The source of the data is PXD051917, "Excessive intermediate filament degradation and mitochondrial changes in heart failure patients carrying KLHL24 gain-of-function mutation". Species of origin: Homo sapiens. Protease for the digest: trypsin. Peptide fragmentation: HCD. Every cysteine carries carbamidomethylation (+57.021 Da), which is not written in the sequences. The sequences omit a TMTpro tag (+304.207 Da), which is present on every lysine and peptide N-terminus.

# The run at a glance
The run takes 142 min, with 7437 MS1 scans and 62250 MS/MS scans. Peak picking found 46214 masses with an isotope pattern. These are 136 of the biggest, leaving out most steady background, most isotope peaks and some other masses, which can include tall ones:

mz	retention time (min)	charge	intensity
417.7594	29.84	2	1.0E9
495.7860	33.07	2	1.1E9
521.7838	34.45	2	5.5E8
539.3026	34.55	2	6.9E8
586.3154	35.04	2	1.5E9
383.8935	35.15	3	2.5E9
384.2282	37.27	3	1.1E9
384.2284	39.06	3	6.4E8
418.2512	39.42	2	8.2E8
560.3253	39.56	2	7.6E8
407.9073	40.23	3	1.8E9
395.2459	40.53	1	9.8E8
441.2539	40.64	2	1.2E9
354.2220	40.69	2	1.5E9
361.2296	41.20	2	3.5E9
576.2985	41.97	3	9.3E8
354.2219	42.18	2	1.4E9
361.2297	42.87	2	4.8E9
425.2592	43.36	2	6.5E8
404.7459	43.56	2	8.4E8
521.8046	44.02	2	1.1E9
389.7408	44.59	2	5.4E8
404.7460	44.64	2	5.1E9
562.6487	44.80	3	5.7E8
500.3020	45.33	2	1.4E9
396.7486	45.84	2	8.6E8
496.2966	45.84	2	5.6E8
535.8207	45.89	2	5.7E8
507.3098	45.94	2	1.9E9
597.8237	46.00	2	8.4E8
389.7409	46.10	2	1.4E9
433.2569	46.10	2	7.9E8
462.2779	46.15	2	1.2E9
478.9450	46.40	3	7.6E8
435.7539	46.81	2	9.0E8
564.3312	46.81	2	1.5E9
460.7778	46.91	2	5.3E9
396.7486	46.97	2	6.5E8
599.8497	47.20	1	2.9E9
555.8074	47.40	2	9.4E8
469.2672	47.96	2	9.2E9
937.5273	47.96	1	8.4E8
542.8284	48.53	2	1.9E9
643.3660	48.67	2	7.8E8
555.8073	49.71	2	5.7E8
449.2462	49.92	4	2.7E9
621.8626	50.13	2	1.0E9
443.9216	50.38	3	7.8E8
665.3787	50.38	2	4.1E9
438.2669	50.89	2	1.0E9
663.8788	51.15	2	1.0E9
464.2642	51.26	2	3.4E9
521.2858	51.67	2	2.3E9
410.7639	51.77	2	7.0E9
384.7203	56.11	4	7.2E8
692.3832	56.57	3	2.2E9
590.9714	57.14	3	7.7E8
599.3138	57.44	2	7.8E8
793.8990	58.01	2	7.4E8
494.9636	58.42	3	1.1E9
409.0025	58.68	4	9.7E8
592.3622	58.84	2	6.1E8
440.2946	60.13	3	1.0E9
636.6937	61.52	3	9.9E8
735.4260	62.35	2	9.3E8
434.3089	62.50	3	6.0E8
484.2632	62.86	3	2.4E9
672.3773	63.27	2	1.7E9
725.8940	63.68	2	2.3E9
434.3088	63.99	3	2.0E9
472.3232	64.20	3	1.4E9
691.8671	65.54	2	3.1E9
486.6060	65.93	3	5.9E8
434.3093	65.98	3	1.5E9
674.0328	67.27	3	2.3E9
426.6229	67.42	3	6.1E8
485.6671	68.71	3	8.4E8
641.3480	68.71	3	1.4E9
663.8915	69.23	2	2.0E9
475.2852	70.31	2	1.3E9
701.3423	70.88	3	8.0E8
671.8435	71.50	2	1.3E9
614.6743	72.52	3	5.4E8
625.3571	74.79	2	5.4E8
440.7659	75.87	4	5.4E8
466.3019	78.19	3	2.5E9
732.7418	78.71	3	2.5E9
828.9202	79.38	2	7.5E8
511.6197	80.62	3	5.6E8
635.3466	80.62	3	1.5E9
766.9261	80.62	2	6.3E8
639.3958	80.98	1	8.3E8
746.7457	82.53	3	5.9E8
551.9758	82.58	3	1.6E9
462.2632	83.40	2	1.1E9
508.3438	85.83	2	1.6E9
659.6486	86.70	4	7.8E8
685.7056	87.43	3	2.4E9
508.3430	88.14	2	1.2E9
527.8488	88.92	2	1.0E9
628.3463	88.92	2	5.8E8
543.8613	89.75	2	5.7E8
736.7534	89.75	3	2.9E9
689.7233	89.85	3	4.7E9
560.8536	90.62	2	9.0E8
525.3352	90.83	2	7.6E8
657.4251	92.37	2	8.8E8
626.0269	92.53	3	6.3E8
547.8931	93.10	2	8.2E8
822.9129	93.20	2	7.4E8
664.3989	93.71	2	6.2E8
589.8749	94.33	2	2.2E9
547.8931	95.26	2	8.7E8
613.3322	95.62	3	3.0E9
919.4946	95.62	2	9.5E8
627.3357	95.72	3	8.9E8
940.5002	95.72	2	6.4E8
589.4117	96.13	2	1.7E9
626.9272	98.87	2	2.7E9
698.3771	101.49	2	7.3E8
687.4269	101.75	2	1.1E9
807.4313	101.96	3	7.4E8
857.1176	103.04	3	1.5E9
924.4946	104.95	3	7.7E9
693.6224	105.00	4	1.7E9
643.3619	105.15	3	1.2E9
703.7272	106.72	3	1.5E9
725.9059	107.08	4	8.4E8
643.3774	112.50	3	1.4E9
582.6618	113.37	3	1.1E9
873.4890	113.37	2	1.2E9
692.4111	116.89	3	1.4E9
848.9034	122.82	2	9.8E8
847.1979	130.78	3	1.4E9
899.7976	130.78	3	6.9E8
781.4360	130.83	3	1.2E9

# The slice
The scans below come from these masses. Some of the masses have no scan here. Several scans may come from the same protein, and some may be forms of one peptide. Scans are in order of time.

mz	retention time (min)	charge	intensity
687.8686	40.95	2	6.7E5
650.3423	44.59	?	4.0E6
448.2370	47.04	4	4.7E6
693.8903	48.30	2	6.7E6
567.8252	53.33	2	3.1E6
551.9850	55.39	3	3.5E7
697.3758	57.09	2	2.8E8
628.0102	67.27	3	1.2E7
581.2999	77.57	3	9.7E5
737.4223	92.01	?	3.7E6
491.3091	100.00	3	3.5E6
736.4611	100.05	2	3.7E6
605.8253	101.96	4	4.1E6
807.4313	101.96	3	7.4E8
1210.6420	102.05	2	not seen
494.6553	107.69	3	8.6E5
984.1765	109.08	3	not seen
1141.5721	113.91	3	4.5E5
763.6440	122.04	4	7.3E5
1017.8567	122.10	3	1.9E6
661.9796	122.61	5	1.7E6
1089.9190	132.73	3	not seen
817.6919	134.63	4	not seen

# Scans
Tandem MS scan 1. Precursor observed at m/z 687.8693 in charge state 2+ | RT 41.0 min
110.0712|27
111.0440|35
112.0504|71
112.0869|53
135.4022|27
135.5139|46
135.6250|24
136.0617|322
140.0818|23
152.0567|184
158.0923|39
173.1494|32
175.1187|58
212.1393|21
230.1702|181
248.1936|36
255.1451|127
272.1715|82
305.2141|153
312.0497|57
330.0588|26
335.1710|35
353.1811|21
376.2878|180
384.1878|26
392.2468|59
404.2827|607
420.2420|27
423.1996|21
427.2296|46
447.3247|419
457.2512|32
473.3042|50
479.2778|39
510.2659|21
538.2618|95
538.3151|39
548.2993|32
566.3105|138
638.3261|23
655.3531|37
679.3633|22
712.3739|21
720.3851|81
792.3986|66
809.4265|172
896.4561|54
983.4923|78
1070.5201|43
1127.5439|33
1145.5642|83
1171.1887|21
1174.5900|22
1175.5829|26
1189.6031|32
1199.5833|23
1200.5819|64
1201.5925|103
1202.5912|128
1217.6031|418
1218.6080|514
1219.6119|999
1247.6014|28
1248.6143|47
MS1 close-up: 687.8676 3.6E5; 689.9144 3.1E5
Top candidate: SSSPGPTGQPR, 99%
Source protein: Solute carrier family 25 member 3 (SLC25A3, Q00325)
Annotated peaks:
112.09  Imm-R-NH3
158.09  y1-NH3
175.12  y1
255.15  y2-NH3
272.17  y2
305.21  tag ion
392.25  b1
457.25  y4
479.28  b2
538.32  a3
548.30  b3-H2O
566.31  b3
638.33  y6-NH3
655.35  y6
712.37  y7
720.39  b5
792.40  y8-NH3
809.43  y8
896.46  y9
983.49  y10

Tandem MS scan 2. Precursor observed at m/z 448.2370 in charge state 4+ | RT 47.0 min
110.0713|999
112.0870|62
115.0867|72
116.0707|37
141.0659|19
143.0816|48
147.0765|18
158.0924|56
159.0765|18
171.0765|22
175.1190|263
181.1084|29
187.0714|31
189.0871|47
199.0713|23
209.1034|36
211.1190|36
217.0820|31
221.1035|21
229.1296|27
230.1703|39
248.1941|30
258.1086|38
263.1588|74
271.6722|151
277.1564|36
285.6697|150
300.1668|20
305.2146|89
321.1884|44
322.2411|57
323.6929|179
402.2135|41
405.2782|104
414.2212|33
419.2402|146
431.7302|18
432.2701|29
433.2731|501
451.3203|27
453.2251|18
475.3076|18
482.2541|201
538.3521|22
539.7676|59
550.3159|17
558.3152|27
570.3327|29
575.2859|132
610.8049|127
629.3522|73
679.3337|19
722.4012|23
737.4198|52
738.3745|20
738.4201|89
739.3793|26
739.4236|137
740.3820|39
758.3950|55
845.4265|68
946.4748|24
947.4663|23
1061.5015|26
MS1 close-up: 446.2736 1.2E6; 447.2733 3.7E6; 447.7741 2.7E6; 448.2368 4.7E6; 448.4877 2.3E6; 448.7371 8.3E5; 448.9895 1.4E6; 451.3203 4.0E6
Top candidate: QHAADTSEARPFR, 99%
Source protein: SPATS2-like protein (SPATS2L, Q9NUQ6)
Annotated peaks:
110.07  Imm-H
112.09  Imm-R-NH3
115.09  internal AA-CO
143.08  internal AA
158.09  y1-NH3
159.08  internal AD-CO
171.08  internal TS-H2O
175.12  y1
181.11  internal HA-CO
187.07  internal AD
189.09  internal TS
199.07  internal DT-H2O
209.10  internal HA
217.08  internal DT
258.11  internal AAD
277.16  b2-NH3++
285.67  b2++
305.21  tag ion
321.19  b3++
323.69  y5++
402.21  y3-NH3
405.28  a1
414.22  b5++
419.24  y3
431.73  y7++
433.27  b1
453.23  y12+++
482.25  y8++
539.77  y9++
558.32  y4-NH3
570.33  b2
575.29  y10++
610.80  y11++
629.35  y5-NH3
679.33  y12++
758.40  y6-NH3
845.43  y7-NH3
946.47  y8-NH3
1061.50  y9-NH3

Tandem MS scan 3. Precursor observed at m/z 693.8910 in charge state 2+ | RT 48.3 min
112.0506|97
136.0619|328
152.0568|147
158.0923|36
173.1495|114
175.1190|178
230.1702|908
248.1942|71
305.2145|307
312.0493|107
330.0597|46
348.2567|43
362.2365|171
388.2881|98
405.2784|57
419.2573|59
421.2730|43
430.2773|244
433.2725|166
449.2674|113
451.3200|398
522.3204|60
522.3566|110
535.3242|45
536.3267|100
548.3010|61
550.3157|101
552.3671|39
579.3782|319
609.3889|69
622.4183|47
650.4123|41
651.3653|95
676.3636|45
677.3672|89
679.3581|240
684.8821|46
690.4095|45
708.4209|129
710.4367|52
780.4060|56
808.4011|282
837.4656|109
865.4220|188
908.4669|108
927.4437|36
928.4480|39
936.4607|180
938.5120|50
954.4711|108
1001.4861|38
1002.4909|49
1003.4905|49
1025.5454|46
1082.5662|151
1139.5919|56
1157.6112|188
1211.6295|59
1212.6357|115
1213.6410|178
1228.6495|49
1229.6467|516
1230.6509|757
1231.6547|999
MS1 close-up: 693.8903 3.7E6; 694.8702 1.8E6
Top candidate: GSTEEGAK, 99%
Source protein: Anthrax toxin receptor 1 (ANTXR1, Q9H6X2)
Annotated peaks:
305.21  tag ion
362.24  b1
421.27  a2
449.27  b2
451.32  y1
522.32  a3
522.36  y2
550.32  b3
579.38  y3
651.37  a4
679.36  b4
684.88  p-H2O++
690.41  y4-H2O
708.42  y4
780.41  a5
808.40  b5
837.47  y5
865.42  b6
908.47  a7
936.46  b7
938.51  y6
1025.55  y7

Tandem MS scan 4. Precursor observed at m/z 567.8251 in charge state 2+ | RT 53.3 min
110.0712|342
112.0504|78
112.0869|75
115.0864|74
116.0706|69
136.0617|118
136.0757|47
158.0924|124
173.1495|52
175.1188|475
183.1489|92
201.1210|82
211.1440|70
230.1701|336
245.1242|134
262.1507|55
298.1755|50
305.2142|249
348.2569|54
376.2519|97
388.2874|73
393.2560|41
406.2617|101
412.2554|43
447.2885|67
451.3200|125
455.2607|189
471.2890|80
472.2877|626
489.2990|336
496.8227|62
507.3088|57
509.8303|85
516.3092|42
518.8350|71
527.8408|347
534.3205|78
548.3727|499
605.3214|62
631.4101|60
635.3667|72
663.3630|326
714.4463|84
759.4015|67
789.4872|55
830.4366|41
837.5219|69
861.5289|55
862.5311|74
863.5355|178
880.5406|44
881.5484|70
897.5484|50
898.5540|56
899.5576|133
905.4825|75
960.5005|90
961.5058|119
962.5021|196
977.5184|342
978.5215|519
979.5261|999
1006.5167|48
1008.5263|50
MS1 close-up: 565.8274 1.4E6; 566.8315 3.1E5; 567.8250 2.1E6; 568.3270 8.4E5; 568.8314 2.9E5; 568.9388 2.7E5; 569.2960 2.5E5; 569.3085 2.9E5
Top candidate: AASEPLSR, 99%
Source protein: Oxysterol-binding protein 2 (OSBP2, Q969R2)
Annotated peaks:
112.09  Imm-R-NH3
158.09  y1-NH3
175.12  y1
245.12  y2-NH3
262.15  y2
298.18  internal PLS
305.21  tag ion
348.26  a1
376.25  b1
447.29  b2
455.26  y4-NH3
472.29  y4
516.31  b3-H2O
534.32  b3
635.37  a4
663.36  b4
759.40  y7

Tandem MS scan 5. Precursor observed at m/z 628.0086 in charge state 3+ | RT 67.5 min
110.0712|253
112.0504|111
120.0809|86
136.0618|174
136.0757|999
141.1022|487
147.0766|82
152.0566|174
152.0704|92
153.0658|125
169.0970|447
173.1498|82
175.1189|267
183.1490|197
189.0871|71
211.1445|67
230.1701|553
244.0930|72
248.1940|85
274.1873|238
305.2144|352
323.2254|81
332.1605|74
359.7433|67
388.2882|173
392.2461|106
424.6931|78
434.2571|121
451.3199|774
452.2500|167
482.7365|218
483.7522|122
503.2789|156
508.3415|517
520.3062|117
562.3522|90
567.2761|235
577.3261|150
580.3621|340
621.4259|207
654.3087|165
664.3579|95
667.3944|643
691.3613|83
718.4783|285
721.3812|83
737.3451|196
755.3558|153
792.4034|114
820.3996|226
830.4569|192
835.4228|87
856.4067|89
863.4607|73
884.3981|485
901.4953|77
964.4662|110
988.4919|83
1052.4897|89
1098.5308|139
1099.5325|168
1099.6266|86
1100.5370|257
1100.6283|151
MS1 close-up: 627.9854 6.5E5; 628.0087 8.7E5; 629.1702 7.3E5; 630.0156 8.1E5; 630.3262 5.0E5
Top candidate: SQGSGNEAEPLGK, 99%
Source protein: SPATS2-like protein (SPATS2L, Q9NUQ6)
Annotated peaks:
305.21  tag ion
359.74  y4++
392.25  b1
451.32  y1
503.28  b2-NH3
508.34  y2
520.31  b2
577.33  b3
621.43  y3
664.36  b4
718.48  y4
721.38  b5
835.42  b6
964.47  b7

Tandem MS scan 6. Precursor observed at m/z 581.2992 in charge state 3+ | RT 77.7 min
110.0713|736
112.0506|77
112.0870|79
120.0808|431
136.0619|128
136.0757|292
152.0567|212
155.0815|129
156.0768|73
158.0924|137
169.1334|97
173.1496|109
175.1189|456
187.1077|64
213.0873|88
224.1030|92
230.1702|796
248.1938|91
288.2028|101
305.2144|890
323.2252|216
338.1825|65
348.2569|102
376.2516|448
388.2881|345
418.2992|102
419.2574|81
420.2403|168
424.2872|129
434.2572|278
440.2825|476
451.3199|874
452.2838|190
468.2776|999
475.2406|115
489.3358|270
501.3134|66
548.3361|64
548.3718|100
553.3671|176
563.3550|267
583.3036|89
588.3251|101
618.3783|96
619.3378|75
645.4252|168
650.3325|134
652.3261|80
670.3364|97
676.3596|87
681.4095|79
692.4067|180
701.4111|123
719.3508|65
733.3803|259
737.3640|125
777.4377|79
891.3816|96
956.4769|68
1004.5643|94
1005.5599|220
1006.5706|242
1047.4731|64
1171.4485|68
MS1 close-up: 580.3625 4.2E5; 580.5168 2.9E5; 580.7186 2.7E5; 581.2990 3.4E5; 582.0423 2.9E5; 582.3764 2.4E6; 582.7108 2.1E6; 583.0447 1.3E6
Top candidate: DYSADGQLLHYR, 99%
Source protein: Rho GTPase-activating protein 39 (ARHGAP39, Q9C0H5)
Annotated peaks:
110.07  Imm-H
112.09  Imm-R-NH3
136.08  Imm-Y
158.09  y1-NH3
175.12  y1
305.21  tag ion
338.18  y2
420.24  b1
475.24  y3
583.30  b2
588.33  y4
652.33  b3-H2O
670.34  b3
701.41  y5

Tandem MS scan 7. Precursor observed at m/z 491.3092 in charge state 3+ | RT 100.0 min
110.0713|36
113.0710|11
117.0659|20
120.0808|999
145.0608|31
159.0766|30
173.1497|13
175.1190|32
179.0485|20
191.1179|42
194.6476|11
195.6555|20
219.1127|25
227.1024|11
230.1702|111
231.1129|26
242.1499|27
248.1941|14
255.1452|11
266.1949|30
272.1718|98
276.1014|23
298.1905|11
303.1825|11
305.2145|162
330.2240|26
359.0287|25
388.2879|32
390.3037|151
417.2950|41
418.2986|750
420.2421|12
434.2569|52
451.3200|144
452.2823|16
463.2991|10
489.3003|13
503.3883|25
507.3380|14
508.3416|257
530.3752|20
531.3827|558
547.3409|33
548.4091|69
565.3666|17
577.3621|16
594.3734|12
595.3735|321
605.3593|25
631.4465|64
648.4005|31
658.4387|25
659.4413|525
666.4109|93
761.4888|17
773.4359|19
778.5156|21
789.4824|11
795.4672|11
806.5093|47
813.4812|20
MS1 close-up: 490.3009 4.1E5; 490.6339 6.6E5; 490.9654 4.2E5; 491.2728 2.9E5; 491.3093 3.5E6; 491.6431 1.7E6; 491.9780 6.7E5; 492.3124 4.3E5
Top candidate: IIQFASGK, 99%
Source protein: Ethanolamine-phosphate cytidylyltransferase (PCYT2, Q99447)
Annotated peaks:
117.07  internal SG-CO
120.08  Imm-F
145.06  internal SG
159.08  internal AS
191.12  internal FA-CO
219.11  internal FA
242.15  internal IQ
298.19  y3++
305.21  tag ion
390.30  a1
418.30  b1
451.32  y1
503.39  a2
508.34  y2
531.38  b2
577.36  y3-H2O
595.37  y3
631.45  a3
648.40  y4-H2O
659.44  b3
666.41  y4
778.52  a4
789.48  b4-NH3
795.47  y5-H2O
806.51  b4
813.48  y5

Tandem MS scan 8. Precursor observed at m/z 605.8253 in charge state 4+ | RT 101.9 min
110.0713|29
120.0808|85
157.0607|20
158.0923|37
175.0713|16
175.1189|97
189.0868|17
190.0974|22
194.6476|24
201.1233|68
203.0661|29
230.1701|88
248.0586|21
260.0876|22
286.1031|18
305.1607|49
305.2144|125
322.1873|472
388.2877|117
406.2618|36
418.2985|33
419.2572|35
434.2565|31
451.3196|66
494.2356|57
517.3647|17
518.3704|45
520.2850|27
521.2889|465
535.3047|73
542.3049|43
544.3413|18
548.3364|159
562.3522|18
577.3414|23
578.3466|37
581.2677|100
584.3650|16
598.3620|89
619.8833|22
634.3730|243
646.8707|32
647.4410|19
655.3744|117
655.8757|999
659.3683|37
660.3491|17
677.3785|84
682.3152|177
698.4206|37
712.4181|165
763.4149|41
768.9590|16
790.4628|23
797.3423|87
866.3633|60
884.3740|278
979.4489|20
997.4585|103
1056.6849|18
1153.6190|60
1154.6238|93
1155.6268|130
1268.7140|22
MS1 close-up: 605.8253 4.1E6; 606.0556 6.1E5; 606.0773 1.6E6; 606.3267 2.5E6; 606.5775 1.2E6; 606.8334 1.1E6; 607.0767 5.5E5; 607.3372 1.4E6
Top candidate: TDLEKDIISDTSGDFR, 99%
Source protein: Annexin A2 (ANXA2, P07355) (or a close relative)
Annotated peaks:
120.08  Imm-F
158.09  y1-NH3
175.07  internal SD-CO
175.12  y1
189.09  internal TS
201.12  internal IS
203.07  internal SD
260.09  internal SGD
305.16  y2-NH3
305.21  tag ion
322.19  y2
406.26  b1
494.24  y4
521.29  b2
544.34  internal EK-H2O
548.34  internal KD
562.35  internal EK
581.27  y5
598.36  b5++
634.37  b3
646.87  b6-H2O++
655.88  b6++
659.37  internal EKD-H2O
677.38  internal EKD
682.32  y6
712.42  b7++
763.41  b4
768.96  b8++
790.46  internal DLEK
797.34  y7
866.36  y8-H2O
884.37  y8
979.45  y9-H2O
997.46  y9

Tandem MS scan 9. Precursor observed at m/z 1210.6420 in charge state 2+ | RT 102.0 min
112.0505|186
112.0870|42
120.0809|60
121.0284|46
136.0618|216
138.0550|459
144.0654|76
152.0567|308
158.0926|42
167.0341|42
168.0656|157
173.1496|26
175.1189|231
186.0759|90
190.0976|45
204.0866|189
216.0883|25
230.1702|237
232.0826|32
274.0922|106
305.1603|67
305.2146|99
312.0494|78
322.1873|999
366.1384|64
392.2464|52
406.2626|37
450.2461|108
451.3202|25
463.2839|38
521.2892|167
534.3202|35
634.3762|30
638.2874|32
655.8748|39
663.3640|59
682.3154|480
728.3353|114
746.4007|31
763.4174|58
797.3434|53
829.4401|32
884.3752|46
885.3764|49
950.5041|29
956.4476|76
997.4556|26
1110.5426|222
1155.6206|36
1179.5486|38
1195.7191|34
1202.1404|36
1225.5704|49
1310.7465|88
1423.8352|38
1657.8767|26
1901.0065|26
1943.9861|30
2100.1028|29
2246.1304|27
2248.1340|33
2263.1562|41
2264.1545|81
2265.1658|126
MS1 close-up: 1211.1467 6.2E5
The same neutral mass as scan 8, in a different charge state and at about the same time. The peaks in common include that scan's b3, b4, y1, y2, y6, y7, y8 and y9.
Top candidate: TDLEKDIISDTSGDFR, 99%
Source protein: Annexin A2 (ANXA2, P07355) (or a close relative)
Annotated peaks:
112.09  Imm-R-NH3
120.08  Imm-F
158.09  y1-NH3
175.12  y1
305.16  y2-NH3
305.21  tag ion
322.19  y2
406.26  b1
521.29  b2
634.38  b3
682.32  y6
763.42  b4
797.34  y7
829.44  y12++
884.38  y8
885.38  y8 isotope
950.50  y14++
997.46  y9
1110.54  y10
1195.72  b5
1202.14  p-NH3++
1225.57  y11
1310.75  b6
1423.84  b7
1657.88  y12
Probable second peptide in the scan: SAAEM(+15.99)YGSSFDLDYDFQR (2+), giving y3 450.25, b2 463.28, b3 534.32, b4 663.36, y5 728.34, y7 956.45

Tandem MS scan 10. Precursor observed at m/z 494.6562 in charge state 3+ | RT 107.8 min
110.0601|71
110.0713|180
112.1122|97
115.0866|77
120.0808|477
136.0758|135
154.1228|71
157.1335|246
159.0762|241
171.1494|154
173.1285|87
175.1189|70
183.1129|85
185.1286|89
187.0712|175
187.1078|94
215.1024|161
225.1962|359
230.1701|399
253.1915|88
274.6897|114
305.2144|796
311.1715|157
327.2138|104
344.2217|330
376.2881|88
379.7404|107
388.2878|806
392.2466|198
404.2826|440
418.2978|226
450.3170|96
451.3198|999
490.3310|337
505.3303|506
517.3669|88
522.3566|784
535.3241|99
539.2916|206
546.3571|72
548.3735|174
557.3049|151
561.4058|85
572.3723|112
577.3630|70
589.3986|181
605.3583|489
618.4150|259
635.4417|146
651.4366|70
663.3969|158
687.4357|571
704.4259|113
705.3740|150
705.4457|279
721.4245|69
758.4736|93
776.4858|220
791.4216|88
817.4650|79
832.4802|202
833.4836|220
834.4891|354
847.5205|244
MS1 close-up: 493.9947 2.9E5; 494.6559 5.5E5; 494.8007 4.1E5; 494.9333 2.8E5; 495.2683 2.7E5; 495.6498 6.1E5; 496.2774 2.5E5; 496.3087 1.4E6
Top candidate: SLLSAALAK, 99%
Source protein: PDZ domain-containing protein 8 (PDZD8, Q8NEN9)
Annotated peaks:
305.21  tag ion
392.25  b1
451.32  y1
505.33  b2
522.36  y2
618.42  b3
635.44  y3
687.44  b4-H2O
705.45  b4
758.47  b5-H2O
776.49  b5
847.52  b6

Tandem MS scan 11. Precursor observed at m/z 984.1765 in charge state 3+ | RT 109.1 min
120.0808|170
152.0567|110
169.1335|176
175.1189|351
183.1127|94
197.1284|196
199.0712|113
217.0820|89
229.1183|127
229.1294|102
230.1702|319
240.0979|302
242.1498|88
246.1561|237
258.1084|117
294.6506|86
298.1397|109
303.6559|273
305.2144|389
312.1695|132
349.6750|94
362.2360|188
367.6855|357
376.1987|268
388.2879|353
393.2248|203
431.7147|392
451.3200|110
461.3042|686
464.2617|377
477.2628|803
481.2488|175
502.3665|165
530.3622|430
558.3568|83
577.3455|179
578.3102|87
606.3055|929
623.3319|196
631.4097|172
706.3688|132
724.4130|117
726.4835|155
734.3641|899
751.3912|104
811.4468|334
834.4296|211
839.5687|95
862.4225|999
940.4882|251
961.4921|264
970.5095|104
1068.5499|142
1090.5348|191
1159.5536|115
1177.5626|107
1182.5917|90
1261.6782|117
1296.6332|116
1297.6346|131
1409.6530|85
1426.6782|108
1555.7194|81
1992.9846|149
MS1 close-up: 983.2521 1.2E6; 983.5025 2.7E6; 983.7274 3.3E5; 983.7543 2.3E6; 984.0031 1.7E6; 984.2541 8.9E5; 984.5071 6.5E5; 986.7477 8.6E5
Top candidate: none found
Some peaks fit a peptide that may have been co-isolated: GDEQQVESMTPKPVLQEENNQESFIAFAR (4+), giving y1 175.12, y2 246.16, y3 393.22, y4 464.26, b2 477.26, y5 577.35, b3 606.31, y6 724.41, b4 734.36, y7 811.45, b5 862.42, y8 940.49, b6 961.49, y9 1068.55, b7 1090.53, b8 1177.56, y10 1182.59, y11 1296.63, b10 1409.65

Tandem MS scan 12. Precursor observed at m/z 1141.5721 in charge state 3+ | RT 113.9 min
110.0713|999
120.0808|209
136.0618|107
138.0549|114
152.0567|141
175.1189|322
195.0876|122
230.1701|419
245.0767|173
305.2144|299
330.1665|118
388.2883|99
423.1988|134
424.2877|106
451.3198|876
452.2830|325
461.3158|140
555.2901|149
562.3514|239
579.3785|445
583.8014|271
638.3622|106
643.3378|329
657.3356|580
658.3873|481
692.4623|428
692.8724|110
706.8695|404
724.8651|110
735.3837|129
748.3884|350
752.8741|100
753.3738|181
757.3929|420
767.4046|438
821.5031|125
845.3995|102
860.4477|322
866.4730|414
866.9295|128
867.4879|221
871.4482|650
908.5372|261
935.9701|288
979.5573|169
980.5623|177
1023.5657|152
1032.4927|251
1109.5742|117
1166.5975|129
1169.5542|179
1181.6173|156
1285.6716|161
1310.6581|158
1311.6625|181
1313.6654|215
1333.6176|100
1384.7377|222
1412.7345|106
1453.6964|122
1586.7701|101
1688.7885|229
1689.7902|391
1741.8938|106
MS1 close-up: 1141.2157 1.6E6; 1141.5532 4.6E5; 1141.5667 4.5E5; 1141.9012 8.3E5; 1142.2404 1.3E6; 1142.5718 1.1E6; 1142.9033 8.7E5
Top candidate: NAVFSPSMFGSALQEVMGMQRERYPER selected as M+1, 60%; alternatively other, 40%
Source protein: Rho GTPase-activating protein 39 (ARHGAP39, Q9C0H5), if the peptide is right
Annotated peaks:
120.08  Imm-F
175.12  y1
305.21  tag ion
1285.67  b9
1741.89  b14

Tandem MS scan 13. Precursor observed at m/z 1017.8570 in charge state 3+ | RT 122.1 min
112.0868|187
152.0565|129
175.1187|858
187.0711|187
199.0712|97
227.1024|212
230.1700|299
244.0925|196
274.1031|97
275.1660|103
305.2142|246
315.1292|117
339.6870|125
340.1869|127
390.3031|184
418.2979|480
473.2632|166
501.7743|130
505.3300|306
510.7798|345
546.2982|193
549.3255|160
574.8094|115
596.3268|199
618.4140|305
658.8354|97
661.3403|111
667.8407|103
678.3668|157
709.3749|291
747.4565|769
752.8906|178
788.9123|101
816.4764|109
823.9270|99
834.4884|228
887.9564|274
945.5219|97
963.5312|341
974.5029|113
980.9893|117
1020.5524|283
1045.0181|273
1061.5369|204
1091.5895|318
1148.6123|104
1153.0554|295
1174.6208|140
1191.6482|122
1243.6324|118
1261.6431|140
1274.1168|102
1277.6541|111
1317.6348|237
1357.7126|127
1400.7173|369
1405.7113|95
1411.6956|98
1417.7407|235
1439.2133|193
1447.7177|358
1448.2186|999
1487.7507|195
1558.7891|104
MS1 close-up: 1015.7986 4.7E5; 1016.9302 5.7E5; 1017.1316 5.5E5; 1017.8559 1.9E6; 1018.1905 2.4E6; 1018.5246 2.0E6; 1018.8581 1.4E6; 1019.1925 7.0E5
Top candidate: LSLESEGAGEGAAASPELSALEEAFRR, 99%
Source protein: Tubulin polymerization-promoting protein (TPPP, O94811)
Annotated peaks:
112.09  Imm-R-NH3
175.12  y1
187.07  internal EG
227.10  internal PE
244.09  internal GEG
274.10  internal SEG
275.17  y4++
305.21  tag ion
315.13  internal EGAG
339.69  y5++
340.19  internal PEL
390.30  a1
418.30  b1
505.33  b2
549.33  y4
596.33  y10++
618.41  b3
661.34  y5-NH3
678.37  y5
709.37  y12++
747.46  b4
752.89  y13++
816.48  b5-H2O
823.93  y15++
834.49  b5
887.96  y17++
945.52  b6-H2O
963.53  b6
974.50  y8-NH3
980.99  y19++
1020.55  b7
1045.02  y21++
1061.54  y9-NH3
1091.59  b8
1148.61  b9
1153.06  y23++
1174.62  y10-NH3
1191.65  y10
1274.12  y25++
1277.65  b10
1317.63  y26++
1400.72  y12-NH3
1405.71  b12
1417.74  y12
1439.21  b26++
1487.75  y13-NH3
1558.79  y14-NH3

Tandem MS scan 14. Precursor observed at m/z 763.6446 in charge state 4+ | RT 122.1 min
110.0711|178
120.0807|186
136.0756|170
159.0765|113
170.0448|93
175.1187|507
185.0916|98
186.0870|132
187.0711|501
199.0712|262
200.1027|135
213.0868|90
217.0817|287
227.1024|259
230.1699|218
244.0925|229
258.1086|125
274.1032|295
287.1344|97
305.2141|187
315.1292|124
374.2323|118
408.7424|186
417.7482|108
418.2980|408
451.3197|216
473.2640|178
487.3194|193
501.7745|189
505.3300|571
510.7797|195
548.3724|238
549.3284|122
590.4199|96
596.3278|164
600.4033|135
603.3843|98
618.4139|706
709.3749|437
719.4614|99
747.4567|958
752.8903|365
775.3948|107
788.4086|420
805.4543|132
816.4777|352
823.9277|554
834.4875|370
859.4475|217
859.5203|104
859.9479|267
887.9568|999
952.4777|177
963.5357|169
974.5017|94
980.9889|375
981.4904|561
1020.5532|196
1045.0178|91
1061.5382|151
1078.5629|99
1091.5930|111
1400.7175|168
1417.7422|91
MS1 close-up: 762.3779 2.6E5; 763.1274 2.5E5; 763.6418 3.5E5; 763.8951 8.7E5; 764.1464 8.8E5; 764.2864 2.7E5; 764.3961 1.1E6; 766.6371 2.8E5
The same neutral mass as scan 13, at another charge and at about the same time. Recurring here: that scan's y10++, y12, y12++, y13++, y15++, y17++, y19++ and y21++.
Top candidate: LSLESEGAGEGAAASPELSALEEAFRR, 99%
Source protein: Tubulin polymerization-promoting protein (TPPP, O94811)
Annotated peaks:
120.08  Imm-F
159.08  internal AS
175.12  y1
185.09  internal SP
186.09  internal GAG
187.07  internal EG
199.07  internal ES-H2O
200.10  internal GAA
217.08  internal ES
227.10  internal PE
244.09  internal GEG
258.11  internal EGA
274.10  internal SEG
305.21  tag ion
315.13  internal EGAG
418.30  b1
487.32  b2-H2O
505.33  b2
549.33  y4
590.42  a3
596.33  y10++
600.40  b3-H2O
618.41  b3
709.37  y12++
719.46  a4
747.46  b4
752.89  y13++
788.41  y14++
816.48  b5-H2O
823.93  y15++
834.49  b5
859.45  y16++
859.95  y16++ isotope
887.96  y17++
952.48  y18++
963.54  b6
974.50  y8-NH3
980.99  y19++
981.49  y19++ isotope
1020.55  b7
1045.02  y21++
1061.54  y9-NH3
1078.56  y9
1091.59  b8
1400.72  y12-NH3
1417.74  y12

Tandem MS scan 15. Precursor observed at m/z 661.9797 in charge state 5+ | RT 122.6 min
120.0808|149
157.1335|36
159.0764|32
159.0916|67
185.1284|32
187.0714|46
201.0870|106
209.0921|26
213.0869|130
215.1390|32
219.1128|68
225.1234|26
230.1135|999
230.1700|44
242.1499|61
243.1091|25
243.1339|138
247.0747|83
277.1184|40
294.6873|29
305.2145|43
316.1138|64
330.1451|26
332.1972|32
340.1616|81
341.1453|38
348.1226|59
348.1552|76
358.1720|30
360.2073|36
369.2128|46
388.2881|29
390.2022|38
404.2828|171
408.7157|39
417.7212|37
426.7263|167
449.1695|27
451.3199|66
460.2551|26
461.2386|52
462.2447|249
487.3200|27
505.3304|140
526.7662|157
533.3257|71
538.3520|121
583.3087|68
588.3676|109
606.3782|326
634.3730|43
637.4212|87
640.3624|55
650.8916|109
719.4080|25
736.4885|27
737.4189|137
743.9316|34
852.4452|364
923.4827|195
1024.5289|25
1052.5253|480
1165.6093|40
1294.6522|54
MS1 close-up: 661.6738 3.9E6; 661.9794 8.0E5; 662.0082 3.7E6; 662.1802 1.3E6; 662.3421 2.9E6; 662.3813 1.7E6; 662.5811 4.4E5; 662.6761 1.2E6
Top candidate: YTALDKWTNQLNSLNQAVVSK, 90%
Source protein: COP9 signalosome complex subunit 2 (COPS2, P61201)
Annotated peaks:
159.09  Imm-W
305.21  tag ion
451.32  y1
538.35  y2
637.42  y3
640.36  b3
650.89  b6++
736.49  y4
743.93  b7++

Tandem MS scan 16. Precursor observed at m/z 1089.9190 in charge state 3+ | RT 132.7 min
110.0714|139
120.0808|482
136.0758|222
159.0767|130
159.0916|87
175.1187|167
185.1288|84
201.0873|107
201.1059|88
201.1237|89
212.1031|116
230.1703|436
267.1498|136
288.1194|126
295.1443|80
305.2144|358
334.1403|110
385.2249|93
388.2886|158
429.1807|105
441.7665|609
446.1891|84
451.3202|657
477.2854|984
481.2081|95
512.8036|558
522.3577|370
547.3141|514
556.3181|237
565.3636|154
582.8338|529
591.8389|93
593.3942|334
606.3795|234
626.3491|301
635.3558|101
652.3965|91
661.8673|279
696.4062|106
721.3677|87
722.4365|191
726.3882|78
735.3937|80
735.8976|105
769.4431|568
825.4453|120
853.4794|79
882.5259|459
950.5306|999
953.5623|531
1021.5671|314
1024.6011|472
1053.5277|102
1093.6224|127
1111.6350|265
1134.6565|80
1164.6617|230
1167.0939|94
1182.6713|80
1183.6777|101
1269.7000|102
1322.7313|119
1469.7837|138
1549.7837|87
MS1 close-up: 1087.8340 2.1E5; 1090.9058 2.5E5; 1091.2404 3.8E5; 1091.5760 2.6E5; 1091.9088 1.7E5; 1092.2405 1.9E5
Top candidate: TSLYLAASASAEFFADIALAPMEAAK, 99%
Source protein: Solute carrier family 25 member 3 (SLC25A3, Q00325)
Annotated peaks:
120.08  Imm-F
136.08  Imm-Y
159.08  internal AS
185.13  internal LA
201.09  internal AE
201.12  internal SL
267.15  internal FF-CO
288.12  internal SAE
295.14  internal FF
305.21  tag ion
334.14  internal FAD
429.18  internal APME
451.32  y1
481.21  internal FFAD
522.36  y2
593.39  y3
606.38  b3
722.44  y4
769.44  b4
853.48  y5
882.53  b5
950.53  y6
953.56  b6
1021.57  y7
1024.60  b7
1093.62  b8-H2O
1111.64  b8
1134.66  y8
1164.66  b9-H2O
1182.67  b9
1183.68  b9 isotope
1269.70  b10
1322.73  b11-H2O
1469.78  b12

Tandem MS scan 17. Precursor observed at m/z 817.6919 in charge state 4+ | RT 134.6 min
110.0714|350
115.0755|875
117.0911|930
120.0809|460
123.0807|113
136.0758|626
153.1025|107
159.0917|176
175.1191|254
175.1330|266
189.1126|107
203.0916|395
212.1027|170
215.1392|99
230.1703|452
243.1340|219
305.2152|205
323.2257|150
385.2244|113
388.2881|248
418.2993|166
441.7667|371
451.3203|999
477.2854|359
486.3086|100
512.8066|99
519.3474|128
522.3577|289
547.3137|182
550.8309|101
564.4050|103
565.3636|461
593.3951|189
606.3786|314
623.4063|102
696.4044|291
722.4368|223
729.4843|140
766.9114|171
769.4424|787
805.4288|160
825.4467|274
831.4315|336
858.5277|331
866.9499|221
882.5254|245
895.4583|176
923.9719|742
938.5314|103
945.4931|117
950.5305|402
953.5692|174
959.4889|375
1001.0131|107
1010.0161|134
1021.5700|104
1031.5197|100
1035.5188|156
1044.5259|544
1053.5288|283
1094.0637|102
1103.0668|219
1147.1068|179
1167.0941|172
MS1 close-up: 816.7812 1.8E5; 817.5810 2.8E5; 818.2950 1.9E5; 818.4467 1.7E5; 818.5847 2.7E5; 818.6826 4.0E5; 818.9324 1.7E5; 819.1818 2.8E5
Same neutral mass as scan 16, in a different charge state, but 2 min later. Recurring here: that scan's b5, b6, y1, y2, y3, y4, y6 and y7.
Top candidate: TSLYLAASASAEFFADIALAPMEAAK, 90%
Source protein: Solute carrier family 25 member 3 (SLC25A3, Q00325)
Annotated peaks:
120.08  Imm-F
136.08  Imm-Y
305.22  tag ion
451.32  y1
522.36  y2
593.40  y3
606.38  b3
722.44  y4
769.44  b4
882.53  b5
950.53  y6
953.57  b6
1021.57  y7
Probable second peptide in the scan: ELEEISERLEEAGGATSVQIEMNK (4+), giving y2 565.36, y3 696.40, b4 805.43, y4 825.45, y5 938.53

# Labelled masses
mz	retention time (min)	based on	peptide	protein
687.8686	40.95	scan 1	SSSPGPTGQPR	SLC25A3
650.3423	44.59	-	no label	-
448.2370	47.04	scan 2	QHAADTSEARPFR	SPATS2L
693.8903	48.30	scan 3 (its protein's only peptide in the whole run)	GSTEEGAK	ANTXR1 (rests on one peptide)
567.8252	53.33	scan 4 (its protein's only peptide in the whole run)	AASEPLSR	OSBP2 (rests on one peptide)
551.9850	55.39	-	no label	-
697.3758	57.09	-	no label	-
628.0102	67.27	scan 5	SQGSGNEAEPLGK	SPATS2L
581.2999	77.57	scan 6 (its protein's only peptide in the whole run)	DYSADGQLLHYR	ARHGAP39 (rests on one peptide)
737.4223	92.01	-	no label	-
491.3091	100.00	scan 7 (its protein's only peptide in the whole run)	IIQFASGK	PCYT2 (rests on one peptide)
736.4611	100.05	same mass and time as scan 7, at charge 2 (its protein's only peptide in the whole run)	IIQFASGK	PCYT2 (rests on one peptide)
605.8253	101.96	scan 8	TDLEKDIISDTSGDFR	ANXA2 (or a close relative)
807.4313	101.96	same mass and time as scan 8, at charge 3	TDLEKDIISDTSGDFR	ANXA2 (or a close relative)
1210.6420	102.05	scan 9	TDLEKDIISDTSGDFR	ANXA2 (or a close relative)
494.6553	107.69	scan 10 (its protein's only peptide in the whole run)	SLLSAALAK	PDZD8 (rests on one peptide)
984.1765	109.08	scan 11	no label	-
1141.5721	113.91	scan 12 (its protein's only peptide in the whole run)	NAVFSPSMFGSALQEVMGMQRERYPER selected as M+1 (uncertain)	ARHGAP39, if the peptide is right (rests on one peptide)
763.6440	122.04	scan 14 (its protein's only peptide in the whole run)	LSLESEGAGEGAAASPELSALEEAFRR	TPPP (rests on one peptide)
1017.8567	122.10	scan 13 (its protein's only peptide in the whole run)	LSLESEGAGEGAAASPELSALEEAFRR	TPPP (rests on one peptide)
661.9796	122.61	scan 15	YTALDKWTNQLNSLNQAVVSK	COPS2
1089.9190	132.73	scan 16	TSLYLAASASAEFFADIALAPMEAAK	SLC25A3
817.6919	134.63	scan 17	TSLYLAASASAEFFADIALAPMEAAK	SLC25A3

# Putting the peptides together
- Scans 1, 16 and 17: 2 peptides of Solute carrier family 25 member 3 (SLC25A3, Q00325). These scans cover residues 31-41 and 162-187 of its 362 residues.
- Scans 2 and 5: 2 peptides of SPATS2-like protein (SPATS2L, Q9NUQ6). These scans cover residues 452-464 and 512-524 of its 558 residues.